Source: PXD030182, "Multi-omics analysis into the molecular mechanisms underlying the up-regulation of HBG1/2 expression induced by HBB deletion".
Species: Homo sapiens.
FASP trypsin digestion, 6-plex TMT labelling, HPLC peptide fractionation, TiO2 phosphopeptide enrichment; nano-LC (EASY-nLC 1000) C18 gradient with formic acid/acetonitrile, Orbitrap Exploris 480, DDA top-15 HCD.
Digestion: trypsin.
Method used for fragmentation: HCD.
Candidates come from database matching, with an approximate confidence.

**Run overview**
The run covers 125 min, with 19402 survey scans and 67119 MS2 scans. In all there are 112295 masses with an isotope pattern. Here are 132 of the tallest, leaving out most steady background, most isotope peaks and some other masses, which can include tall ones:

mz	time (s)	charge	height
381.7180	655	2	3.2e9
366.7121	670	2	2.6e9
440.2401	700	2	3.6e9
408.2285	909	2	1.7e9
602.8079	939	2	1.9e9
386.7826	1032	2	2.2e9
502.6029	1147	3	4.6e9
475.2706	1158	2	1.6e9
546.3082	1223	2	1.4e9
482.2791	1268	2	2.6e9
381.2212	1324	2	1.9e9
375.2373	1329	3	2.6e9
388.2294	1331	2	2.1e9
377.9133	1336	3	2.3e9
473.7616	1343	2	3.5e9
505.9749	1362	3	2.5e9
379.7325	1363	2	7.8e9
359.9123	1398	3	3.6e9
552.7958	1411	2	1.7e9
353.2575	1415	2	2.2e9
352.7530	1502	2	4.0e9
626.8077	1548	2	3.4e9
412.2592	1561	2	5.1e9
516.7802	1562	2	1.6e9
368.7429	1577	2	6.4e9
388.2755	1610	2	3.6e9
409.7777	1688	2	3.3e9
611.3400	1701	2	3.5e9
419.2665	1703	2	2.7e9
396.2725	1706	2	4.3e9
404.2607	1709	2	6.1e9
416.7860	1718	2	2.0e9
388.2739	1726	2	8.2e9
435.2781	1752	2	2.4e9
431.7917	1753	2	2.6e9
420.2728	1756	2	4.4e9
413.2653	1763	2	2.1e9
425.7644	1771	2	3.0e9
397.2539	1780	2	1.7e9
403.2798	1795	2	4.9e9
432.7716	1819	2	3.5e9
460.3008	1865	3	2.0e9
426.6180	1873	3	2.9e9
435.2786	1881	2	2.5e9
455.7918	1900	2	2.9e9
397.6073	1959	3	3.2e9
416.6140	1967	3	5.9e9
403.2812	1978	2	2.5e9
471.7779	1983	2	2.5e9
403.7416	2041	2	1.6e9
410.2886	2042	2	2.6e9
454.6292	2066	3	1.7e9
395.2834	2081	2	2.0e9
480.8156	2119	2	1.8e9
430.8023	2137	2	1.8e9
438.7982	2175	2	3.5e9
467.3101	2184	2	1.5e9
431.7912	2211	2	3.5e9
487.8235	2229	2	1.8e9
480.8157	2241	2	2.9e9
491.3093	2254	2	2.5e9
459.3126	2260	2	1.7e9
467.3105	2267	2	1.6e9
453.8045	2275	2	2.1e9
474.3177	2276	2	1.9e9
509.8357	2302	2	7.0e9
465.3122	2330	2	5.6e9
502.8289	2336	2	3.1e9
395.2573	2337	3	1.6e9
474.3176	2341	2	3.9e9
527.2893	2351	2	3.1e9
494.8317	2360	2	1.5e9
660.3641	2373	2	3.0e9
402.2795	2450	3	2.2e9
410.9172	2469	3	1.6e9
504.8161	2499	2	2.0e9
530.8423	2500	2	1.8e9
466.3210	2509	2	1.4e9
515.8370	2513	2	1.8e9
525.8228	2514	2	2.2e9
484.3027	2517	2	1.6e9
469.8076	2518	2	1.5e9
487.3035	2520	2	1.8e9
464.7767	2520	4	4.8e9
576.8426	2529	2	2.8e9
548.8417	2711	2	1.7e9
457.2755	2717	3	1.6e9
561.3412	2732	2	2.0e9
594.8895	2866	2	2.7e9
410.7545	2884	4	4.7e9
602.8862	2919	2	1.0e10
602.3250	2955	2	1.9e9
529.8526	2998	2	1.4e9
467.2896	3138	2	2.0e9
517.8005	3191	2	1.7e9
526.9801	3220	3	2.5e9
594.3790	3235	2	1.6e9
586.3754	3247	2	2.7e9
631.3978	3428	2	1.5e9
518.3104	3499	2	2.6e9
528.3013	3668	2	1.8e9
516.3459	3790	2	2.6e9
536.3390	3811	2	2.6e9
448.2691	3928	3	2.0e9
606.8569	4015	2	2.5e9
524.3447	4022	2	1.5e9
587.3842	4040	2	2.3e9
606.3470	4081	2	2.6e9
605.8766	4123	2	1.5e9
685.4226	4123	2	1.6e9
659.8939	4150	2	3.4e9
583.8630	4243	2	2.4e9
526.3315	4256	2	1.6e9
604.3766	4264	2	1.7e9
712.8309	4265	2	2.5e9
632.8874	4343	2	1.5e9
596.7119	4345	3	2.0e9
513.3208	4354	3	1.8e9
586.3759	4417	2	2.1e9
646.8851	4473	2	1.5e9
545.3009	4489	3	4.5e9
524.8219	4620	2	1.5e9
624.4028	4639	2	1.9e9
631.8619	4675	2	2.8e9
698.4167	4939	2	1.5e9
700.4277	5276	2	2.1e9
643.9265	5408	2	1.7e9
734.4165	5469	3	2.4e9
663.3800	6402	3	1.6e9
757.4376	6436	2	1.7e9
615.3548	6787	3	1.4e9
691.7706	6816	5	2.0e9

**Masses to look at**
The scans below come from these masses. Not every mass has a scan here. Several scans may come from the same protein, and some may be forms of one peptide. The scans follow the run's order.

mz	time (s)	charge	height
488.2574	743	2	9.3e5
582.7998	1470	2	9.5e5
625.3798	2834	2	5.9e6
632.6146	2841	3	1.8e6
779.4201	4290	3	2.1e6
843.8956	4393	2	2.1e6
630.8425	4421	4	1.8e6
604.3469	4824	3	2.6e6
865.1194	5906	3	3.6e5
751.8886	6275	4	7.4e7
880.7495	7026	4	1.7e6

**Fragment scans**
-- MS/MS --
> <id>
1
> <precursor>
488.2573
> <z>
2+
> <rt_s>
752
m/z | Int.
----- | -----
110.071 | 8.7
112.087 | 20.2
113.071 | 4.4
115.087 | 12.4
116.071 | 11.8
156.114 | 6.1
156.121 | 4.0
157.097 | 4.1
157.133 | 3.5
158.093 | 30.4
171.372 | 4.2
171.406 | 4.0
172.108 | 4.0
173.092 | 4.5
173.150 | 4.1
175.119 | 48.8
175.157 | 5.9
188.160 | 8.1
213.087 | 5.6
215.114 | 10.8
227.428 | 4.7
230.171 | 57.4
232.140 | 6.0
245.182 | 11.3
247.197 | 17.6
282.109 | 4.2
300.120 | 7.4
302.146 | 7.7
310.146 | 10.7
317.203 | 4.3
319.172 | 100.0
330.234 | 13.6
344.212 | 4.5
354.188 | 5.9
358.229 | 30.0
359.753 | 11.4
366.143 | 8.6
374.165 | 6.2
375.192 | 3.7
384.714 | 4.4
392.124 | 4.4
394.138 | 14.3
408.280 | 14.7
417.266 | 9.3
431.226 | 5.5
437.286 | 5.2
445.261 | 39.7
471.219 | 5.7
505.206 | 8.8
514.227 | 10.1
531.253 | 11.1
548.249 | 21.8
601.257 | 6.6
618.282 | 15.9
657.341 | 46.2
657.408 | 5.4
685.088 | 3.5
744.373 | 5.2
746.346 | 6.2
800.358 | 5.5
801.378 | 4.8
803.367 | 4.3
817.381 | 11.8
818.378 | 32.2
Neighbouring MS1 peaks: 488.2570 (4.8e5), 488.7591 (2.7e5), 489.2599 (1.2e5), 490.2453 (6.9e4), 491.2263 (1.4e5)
Best hit: (tmt)-QSPDSGR, probability 95%
Fragment assignments: 112.09 = Imm-R-NH3; 158.09 = y1-NH3; 175.12 = y1; 213.09 = int(PD); 215.11 = y2-NH3; 230.17 = intact tag; 232.14 = y2; 282.11 = int(SPD-H2O); 300.12 = int(SPD); 302.15 = y3-NH3; 319.17 = y3; 330.23 = a1; 358.23 = b1; 417.27 = a2; 445.26 = b2; 514.23 = y5-NH3; 531.25 = y5; 601.26 = y6-NH3; 618.28 = y6; 657.34 = b4; 744.37 = b5

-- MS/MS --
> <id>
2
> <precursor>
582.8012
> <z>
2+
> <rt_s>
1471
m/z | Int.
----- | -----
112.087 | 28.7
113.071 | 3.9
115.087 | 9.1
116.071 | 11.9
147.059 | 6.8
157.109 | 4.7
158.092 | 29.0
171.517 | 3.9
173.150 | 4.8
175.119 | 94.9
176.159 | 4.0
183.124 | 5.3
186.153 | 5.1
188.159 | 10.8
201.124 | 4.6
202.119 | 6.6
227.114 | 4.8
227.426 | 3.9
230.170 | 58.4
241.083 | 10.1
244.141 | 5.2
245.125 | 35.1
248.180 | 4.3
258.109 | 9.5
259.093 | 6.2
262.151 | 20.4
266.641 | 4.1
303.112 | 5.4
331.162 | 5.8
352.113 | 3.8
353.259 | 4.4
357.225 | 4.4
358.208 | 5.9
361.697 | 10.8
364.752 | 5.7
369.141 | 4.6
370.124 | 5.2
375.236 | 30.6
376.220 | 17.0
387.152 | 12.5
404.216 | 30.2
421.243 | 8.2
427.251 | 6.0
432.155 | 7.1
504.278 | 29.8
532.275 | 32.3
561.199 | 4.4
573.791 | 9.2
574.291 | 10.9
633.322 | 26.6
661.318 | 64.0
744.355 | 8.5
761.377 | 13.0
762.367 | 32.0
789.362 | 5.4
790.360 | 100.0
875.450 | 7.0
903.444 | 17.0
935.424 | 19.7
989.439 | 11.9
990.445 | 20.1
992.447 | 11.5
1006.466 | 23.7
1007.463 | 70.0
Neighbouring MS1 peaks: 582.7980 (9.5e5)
Best hit: [+229.1629]-C[+71.0371]QEEISR, probability 90%
Fragment assignments: 112.09 = Imm-R-NH3; 157.11 = y1-H2O; 158.09 = y1-NH3; 175.12 = y1; 201.12 = int(IS); 230.17 = intact tag; 241.08 = int(EE-H2O); 244.14 = y2-H2O; 245.13 = y2-NH3; 258.11 = int(QE); 259.09 = int(EE); 262.15 = y2; 357.23 = y3-H2O; 358.21 = y3-NH3; 369.14 = int(QEE-H2O); 375.24 = y3; 376.22 = a1; 387.15 = int(QEE); 404.22 = b1; 504.28 = y4; 532.28 = b2; 573.79 = parent-H2O++; 574.29 = parent-H2O++ 13C; 633.32 = y5; 661.32 = b3; 744.36 = y6-NH3; 761.38 = y6; 762.37 = a4; 790.36 = b4; 875.45 = a5; 903.44 = b5

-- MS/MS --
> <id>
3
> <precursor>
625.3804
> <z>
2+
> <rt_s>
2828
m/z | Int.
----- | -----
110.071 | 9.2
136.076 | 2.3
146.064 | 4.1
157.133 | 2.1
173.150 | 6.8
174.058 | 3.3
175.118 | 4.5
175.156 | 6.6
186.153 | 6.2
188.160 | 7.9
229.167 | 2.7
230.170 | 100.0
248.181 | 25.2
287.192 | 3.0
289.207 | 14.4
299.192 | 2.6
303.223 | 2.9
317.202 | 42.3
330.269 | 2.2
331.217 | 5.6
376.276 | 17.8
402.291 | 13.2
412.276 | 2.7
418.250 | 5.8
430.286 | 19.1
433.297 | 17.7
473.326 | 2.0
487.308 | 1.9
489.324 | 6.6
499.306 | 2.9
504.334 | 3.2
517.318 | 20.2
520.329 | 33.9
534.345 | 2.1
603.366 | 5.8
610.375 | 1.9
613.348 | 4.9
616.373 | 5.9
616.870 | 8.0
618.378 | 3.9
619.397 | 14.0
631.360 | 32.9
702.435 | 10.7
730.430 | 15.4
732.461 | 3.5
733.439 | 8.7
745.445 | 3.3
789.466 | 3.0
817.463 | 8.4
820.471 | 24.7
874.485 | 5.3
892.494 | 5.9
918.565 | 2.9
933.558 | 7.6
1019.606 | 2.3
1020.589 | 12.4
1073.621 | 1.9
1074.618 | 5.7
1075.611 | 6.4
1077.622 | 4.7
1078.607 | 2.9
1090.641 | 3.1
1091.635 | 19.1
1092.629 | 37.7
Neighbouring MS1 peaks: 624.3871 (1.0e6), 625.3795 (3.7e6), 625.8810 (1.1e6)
Best hit: (tmt)-SISNVSGK(tmt), probability 99%
Fragment assignments: 230.17 = intact tag; 289.21 = a1; 317.20 = b1; 376.28 = y1; 402.29 = a2; 412.28 = b2-H2O; 430.29 = b2; 433.30 = y2; 489.32 = a3; 499.31 = b3-H2O; 517.32 = b3; 520.33 = y3; 603.37 = a4; 613.35 = b4-H2O; 616.37 = parent-H2O++; 616.87 = parent-NH3++; 619.40 = y4; 631.36 = b4; 702.44 = a5; 730.43 = b5; 733.44 = y5; 789.47 = a6; 817.46 = b6; 820.47 = y6; 874.49 = b7; 933.56 = y7

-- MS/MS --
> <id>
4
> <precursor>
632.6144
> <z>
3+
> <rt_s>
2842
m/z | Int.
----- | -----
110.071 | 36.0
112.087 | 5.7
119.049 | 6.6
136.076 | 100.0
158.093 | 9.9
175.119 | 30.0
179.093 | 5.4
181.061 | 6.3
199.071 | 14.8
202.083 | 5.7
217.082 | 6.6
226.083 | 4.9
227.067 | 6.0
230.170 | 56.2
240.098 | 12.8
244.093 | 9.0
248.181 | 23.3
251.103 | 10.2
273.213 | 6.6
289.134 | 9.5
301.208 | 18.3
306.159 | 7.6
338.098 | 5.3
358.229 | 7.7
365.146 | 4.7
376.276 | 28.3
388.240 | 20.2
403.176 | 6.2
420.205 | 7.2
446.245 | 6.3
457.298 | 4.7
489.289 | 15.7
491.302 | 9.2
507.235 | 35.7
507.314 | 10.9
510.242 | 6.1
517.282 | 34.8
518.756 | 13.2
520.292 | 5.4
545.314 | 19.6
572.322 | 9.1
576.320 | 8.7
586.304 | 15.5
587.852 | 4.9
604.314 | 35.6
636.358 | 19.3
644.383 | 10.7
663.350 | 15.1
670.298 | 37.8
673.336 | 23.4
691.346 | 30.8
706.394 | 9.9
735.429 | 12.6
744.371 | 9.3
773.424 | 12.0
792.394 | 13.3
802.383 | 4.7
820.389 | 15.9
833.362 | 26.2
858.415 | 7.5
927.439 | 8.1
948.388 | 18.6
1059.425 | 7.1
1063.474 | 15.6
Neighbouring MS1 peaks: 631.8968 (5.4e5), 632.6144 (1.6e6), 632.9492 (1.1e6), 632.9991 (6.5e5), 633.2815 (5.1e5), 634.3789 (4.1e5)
Best hit: (tmt)-ASESSEQDYYSNMR, probability 99%
Fragment assignments: 112.09 = Imm-R-NH3; 136.08 = Imm-Y; 158.09 = y1-NH3; 175.12 = y1; 199.07 = int(SE-H2O); 202.08 = int(SN); 217.08 = int(SE); 230.17 = intact tag; 244.09 = int(QD); 251.10 = int(YS); 273.21 = a1; 289.13 = y2-NH3; 301.21 = b1; 306.16 = y2; 365.15 = int(YSN); 388.24 = b2; 403.18 = y3-NH3; 420.21 = y3; 489.29 = a3; 507.24 = y4; 517.28 = b3; 576.32 = a4; 586.30 = b4-H2O; 604.31 = b4; 663.35 = a5; 670.30 = y5; 673.34 = b5-H2O; 691.35 = b5; 792.39 = a6; 802.38 = b6-H2O; 820.39 = b6; 833.36 = y6; 948.39 = y7; 1059.43 = y8-NH3; 1063.47 = b8

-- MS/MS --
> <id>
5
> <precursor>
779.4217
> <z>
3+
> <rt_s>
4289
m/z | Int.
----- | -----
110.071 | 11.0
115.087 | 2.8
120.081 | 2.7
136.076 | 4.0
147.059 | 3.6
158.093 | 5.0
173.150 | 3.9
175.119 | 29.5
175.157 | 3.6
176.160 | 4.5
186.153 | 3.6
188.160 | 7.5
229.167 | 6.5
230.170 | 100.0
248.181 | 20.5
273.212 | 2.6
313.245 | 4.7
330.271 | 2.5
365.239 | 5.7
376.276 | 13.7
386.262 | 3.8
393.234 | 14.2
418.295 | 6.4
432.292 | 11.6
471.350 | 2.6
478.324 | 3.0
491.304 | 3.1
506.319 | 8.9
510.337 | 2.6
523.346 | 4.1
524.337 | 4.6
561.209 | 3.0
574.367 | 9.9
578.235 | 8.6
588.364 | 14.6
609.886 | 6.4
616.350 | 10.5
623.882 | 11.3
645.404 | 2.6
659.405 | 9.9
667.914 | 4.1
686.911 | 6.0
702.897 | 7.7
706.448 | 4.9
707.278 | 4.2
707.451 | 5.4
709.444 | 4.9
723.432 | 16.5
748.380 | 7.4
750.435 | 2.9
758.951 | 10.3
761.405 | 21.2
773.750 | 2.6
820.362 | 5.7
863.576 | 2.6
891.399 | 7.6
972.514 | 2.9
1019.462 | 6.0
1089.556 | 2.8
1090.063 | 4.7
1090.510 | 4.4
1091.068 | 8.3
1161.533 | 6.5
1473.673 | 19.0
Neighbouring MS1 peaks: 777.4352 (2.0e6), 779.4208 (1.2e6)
Best hit: [+229.1629]-YLK[+229.1629]PSQAAQAIENC[+71.0371]DR, probability 90%
Fragment assignments: 136.08 = Imm-Y; 158.09 = y1-NH3; 175.12 = y1; 230.17 = intact tag; 365.24 = a1; 393.23 = b1; 432.29 = b3++; 471.35 = int(LK[+229.1629]); 478.32 = a2; 506.32 = b2; 524.34 = b5++; 561.21 = y4-NH3; 578.24 = y4; 588.36 = b6++; 623.88 = b7++; 659.41 = b8++; 707.28 = y5; 723.43 = b9++; 750.44 = b10-NH3++; 758.95 = b10++; 773.75 = parent-NH3+++; 820.36 = y6; 863.58 = b3; 891.40 = y7; 972.51 = y15++; 1019.46 = y8; 1161.53 = y10; 1473.67 = y13

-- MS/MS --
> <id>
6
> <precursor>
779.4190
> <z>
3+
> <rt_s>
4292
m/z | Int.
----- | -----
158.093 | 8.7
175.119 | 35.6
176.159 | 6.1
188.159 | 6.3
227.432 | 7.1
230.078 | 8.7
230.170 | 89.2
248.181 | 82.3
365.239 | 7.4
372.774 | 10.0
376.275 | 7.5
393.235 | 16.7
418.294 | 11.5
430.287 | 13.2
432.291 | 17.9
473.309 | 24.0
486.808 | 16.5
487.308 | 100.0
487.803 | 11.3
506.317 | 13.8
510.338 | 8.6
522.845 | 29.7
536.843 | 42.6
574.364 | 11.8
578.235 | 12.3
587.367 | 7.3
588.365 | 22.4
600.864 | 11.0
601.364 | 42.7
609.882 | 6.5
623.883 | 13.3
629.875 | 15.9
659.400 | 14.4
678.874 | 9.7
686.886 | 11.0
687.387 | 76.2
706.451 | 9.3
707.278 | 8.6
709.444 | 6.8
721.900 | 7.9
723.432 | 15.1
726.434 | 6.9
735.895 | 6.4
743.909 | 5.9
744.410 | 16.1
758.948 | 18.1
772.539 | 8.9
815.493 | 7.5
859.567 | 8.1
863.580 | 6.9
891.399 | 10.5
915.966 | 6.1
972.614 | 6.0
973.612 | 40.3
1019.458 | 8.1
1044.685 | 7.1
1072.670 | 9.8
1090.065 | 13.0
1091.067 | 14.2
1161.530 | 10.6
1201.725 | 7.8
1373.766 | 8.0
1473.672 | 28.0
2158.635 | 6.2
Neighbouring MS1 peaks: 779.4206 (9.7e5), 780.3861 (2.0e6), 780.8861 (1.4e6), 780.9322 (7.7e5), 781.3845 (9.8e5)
The same precursor as scan 5 and at about the same time. The peaks in common include that scan's b10++, y1, y4, y5, y7, y8, y10 and y13.
Best hit: [+229.1629]-YLK[+229.1629]PSQAAQAIENC[+71.0371]DR, probability 90%
Fragment assignments: 158.09 = y1-NH3; 175.12 = y1; 230.17 = intact tag; 365.24 = a1; 393.24 = b1; 432.29 = b3++; 506.32 = b2; 578.24 = y4; 588.37 = b6++; 623.88 = b7++; 659.40 = b8++; 707.28 = y5; 723.43 = b9++; 758.95 = b10++; 815.49 = b11++; 863.58 = b3; 891.40 = y7; 915.97 = y14++; 1019.46 = y8; 1161.53 = y10; 1473.67 = y13

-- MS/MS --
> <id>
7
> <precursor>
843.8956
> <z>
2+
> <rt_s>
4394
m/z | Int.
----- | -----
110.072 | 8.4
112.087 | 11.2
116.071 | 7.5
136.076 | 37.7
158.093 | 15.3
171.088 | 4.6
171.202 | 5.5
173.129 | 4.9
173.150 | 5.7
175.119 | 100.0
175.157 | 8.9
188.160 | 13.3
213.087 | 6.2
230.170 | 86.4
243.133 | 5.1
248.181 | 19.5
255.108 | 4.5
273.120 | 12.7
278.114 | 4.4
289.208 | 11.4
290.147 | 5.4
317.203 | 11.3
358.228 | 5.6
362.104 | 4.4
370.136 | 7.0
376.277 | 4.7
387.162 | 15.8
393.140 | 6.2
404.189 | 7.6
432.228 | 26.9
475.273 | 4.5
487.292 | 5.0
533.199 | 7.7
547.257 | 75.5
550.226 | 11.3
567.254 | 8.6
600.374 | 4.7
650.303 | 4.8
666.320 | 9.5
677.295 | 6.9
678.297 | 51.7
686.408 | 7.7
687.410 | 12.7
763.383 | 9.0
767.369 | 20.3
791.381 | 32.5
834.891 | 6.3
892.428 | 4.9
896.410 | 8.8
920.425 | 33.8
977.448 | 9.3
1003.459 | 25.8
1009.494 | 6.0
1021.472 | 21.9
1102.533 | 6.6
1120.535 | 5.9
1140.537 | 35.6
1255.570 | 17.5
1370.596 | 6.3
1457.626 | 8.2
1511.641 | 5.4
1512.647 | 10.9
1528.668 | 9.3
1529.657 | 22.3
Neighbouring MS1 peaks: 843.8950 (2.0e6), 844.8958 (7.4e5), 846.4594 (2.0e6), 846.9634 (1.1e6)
Best hit: (tmt)-SDDMIETVYNDR, probability 99%
Fragment assignments: 112.09 = Imm-R-NH3; 136.08 = Imm-Y; 158.09 = y1-NH3; 175.12 = y1; 230.17 = intact tag; 243.13 = int(IE); 273.12 = y2-NH3; 278.11 = int(YN); 289.21 = a1; 290.15 = y2; 317.20 = b1; 362.10 = int(DDM); 387.16 = y3-NH3; 393.14 = int(YND); 404.19 = y3; 432.23 = b2; 547.26 = b3; 550.23 = y4-NH3; 567.25 = y4; 650.30 = a4; 666.32 = y5; 678.30 = b4; 763.38 = a5; 767.37 = y6; 791.38 = b5; 834.89 = parent-H2O++; 892.43 = a6; 896.41 = y7; 920.43 = b6; 1003.46 = b7-H2O; 1009.49 = y8; 1021.47 = b7; 1102.53 = b8-H2O; 1120.54 = b8; 1140.54 = y9; 1255.57 = y10; 1370.60 = y11

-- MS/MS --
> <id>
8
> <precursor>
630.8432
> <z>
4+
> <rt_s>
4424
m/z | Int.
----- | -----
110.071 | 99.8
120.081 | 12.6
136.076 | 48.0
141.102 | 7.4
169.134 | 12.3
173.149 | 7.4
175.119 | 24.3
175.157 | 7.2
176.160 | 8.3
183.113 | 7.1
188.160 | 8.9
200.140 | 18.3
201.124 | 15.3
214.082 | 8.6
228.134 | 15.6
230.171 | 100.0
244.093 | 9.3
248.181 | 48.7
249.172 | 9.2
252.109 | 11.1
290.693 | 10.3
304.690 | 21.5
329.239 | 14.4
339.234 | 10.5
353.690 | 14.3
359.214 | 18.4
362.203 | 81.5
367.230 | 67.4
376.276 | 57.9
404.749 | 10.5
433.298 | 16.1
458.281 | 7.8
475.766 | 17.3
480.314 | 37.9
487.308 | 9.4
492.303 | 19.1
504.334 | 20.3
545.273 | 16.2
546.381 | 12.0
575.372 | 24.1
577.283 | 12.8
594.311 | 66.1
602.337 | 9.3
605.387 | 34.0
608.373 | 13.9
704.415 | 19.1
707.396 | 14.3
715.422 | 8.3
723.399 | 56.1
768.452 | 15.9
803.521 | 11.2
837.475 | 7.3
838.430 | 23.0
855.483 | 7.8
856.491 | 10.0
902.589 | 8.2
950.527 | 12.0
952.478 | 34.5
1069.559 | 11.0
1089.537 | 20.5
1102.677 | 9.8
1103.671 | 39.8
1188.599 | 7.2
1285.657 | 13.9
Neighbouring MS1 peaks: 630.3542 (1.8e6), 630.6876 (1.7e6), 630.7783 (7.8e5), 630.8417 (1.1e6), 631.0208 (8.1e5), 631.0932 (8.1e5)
Best hit: (tmt)-HLQDINIATPVHNMLPGHQR, probability 99%
Fragment assignments: 110.07 = Imm-H; 175.12 = y1; 200.14 = int(IN-CO); 228.13 = int(IN); 230.17 = intact tag; 244.09 = int(QD); 252.11 = int(HN); 304.69 = b3++; 339.23 = a1; 353.69 = b4-NH3++; 362.20 = b4++; 367.23 = b1; 475.77 = b6++; 480.31 = b2; 545.27 = y9++; 577.28 = y5-NH3; 594.31 = y5; 608.37 = b3; 707.40 = y6; 723.40 = b4; 838.43 = y7; 950.53 = b6; 952.48 = y8; 1089.54 = y9; 1188.60 = y10; 1285.66 = y11

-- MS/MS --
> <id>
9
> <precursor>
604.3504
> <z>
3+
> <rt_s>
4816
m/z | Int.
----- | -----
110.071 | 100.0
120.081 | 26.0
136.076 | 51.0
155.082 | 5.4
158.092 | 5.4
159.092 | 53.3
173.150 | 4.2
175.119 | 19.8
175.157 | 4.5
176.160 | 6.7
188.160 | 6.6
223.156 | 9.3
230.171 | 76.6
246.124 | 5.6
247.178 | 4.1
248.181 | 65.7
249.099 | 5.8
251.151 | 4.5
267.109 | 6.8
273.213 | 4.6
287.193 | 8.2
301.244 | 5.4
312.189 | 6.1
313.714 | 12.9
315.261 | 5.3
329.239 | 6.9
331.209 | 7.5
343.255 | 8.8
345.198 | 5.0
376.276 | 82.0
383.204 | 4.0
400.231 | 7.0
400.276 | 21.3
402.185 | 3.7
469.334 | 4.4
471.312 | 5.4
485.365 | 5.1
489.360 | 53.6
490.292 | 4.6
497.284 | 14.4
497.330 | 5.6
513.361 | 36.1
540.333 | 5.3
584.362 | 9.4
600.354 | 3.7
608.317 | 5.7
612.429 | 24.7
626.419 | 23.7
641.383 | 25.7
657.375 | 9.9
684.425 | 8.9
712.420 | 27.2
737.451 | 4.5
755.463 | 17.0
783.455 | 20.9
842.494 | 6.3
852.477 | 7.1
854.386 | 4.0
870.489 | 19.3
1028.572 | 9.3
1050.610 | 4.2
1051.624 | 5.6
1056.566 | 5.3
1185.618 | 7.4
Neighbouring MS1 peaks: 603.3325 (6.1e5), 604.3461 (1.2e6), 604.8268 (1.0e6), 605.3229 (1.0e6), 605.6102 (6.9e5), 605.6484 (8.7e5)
Best hit: (tmt)-GPLSGAASWEHIK(tmt), probability 90%
Fragment assignments: 110.07 = Imm-H; 159.09 = Imm-W; 223.16 = int(HI-CO); 230.17 = intact tag; 249.10 = int(EH-H2O); 251.15 = int(HI); 267.11 = int(EH); 287.19 = b1; 313.71 = y3++; 376.28 = y1; 469.33 = a3; 489.36 = y2; 497.33 = b3; 584.36 = b4; 626.42 = y3; 641.38 = b5; 684.43 = a6; 712.42 = b6; 737.45 = y4-H2O; 755.46 = y4; 783.46 = b7; 842.49 = a8; 852.48 = b8-H2O; 870.49 = b8; 1028.57 = y6; 1056.57 = b9; 1185.62 = b10

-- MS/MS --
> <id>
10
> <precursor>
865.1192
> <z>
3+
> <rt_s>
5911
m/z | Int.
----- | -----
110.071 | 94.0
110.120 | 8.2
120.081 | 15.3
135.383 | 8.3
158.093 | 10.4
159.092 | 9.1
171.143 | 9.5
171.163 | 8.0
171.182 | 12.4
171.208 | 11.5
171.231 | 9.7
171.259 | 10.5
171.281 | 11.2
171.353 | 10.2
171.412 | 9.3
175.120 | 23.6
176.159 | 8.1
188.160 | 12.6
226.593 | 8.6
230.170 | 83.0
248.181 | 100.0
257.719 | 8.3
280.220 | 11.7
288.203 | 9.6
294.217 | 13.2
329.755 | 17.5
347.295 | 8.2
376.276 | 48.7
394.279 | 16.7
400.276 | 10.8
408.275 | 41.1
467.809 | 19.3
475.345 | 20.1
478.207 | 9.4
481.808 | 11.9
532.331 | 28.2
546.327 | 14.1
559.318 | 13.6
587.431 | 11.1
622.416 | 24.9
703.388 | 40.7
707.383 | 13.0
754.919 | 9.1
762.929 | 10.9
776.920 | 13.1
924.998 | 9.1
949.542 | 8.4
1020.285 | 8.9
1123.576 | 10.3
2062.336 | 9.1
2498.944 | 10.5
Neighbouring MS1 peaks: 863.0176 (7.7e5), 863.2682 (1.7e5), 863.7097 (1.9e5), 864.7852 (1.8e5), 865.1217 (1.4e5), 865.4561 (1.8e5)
Best hit: (tmt)-K(tmt)VEFEQADFM(ox)WQYQLR picked at isotope +1, probability 95%
Fragment assignments: 120.08 = Imm-F; 158.09 = y1-NH3; 159.09 = Imm-W; 175.12 = y1; 230.17 = intact tag; 288.20 = y2; 294.22 = b1++; 408.28 = b3++; 478.21 = int(WQY); 481.81 = b4++; 546.33 = b5++; 587.43 = b1; 703.39 = b8++; 707.38 = y5; 776.92 = b9++; 1123.58 = y8-CH4SO

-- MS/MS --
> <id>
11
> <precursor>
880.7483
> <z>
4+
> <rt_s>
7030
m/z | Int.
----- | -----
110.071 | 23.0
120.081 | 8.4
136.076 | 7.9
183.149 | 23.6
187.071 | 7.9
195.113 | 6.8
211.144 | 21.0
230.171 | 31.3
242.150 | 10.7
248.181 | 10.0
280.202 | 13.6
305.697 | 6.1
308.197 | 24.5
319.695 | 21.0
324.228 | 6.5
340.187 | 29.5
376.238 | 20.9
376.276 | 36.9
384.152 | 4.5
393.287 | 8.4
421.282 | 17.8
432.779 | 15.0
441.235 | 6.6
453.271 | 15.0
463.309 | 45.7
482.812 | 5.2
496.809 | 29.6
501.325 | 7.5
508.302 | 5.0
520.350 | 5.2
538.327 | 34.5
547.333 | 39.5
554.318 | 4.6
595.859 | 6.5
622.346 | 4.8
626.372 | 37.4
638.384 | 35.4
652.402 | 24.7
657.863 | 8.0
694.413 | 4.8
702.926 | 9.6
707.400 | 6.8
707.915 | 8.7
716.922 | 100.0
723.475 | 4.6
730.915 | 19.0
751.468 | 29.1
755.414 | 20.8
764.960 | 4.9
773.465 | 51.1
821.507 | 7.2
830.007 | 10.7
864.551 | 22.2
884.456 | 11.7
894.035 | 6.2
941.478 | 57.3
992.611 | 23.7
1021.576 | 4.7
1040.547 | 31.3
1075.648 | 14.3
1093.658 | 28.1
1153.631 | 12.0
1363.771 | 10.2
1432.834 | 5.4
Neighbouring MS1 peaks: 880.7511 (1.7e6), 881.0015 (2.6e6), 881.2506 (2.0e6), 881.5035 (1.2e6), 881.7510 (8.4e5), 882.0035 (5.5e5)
Best hit: (tmt)-ALSHILQTPIEIIQADSPPIIVGEEYSK(tmt), probability 99%
Fragment assignments: 110.07 = Imm-H; 136.08 = Imm-Y; 183.15 = int(PI-CO); 187.07 = int(AD); 195.11 = int(PP); 211.14 = int(PI); 230.17 = intact tag; 242.15 = int(LQ); 308.20 = int(PPI); 319.70 = b4++; 324.23 = int(PII); 340.19 = int(PIE); 376.24 = b5++; 376.28 = y1; 421.28 = int(PPII); 432.78 = b6++; 441.24 = int(TPIE); 453.27 = int(PIEI); 463.31 = y2; 496.81 = b7++; 501.33 = b3; 520.35 = int(PPIIV); 538.33 = b8-H2O++; 547.33 = b8++; 595.86 = b9++; 626.37 = y3; 638.38 = b4; 652.40 = b10++; 694.41 = int(PIEIIQ); 707.92 = b11-H2O++; 716.92 = b11++; 723.48 = a5; 730.92 = y11++; 751.47 = b5; 755.41 = y4; 773.47 = b12++; 830.01 = b13++; 864.55 = b6; 884.46 = y5; 894.04 = b14++; 941.48 = y6; 992.61 = b7; 1021.58 = b17-H2O++; 1040.55 = y7; 1075.65 = b8-H2O; 1093.66 = b8; 1153.63 = y8; 1363.77 = y10; 1432.83 = b11

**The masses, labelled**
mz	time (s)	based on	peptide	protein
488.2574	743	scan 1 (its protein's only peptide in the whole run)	(tmt)-QSPDSGR	KDM5A (rests on one peptide)
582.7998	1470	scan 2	[+229.1629]-C[+71.0371]QEEISR	DUS1L
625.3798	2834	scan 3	(tmt)-SISNVSGK(tmt)	TAF2
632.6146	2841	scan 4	(tmt)-ASESSEQDYYSNMR	RBM45
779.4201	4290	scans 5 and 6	[+229.1629]-YLK[+229.1629]PSQAAQAIENC[+71.0371]DR	RBM45
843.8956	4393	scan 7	(tmt)-SDDMIETVYNDR	ARHGEF10
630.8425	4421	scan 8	(tmt)-HLQDINIATPVHNMLPGHQR	ARHGEF10
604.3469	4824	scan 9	(tmt)-GPLSGAASWEHIK(tmt)	DUS1L
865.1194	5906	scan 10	(tmt)-K(tmt)VEFEQADFM(ox)WQYQLR picked at isotope +1	TAF2
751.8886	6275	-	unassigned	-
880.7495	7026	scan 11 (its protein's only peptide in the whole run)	(tmt)-ALSHILQTPIEIIQADSPPIIVGEEYSK(tmt)	OTUD6B (rests on one peptide)

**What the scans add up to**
- Scans 2 and 9: 2 peptides of tRNA-dihydrouridine(16/17) synthase [NAD(P)(+)]-like (DUS1L, Q6P1R4). These scans cover residues 183-195 and 312-318 of its 473 residues.
- Scans 3 and 10: 2 peptides of Transcription initiation factor TFIID subunit 2 (TAF2, Q6P1X5). These scans cover residues 506-513 and 639-654 of its 1199 residues.
- Scans 4, 5 and 6: 2 peptides of RNA-binding protein 45 (RBM45, Q8IUH3). These scans cover residues 168-183 and 196-209 of its 476 residues.
- Scans 7 and 8: 2 peptides of Rho guanine nucleotide exchange factor 10 (ARHGEF10, O15013). These scans cover residues 644-655 and 1142-1161 of its 1369 residues.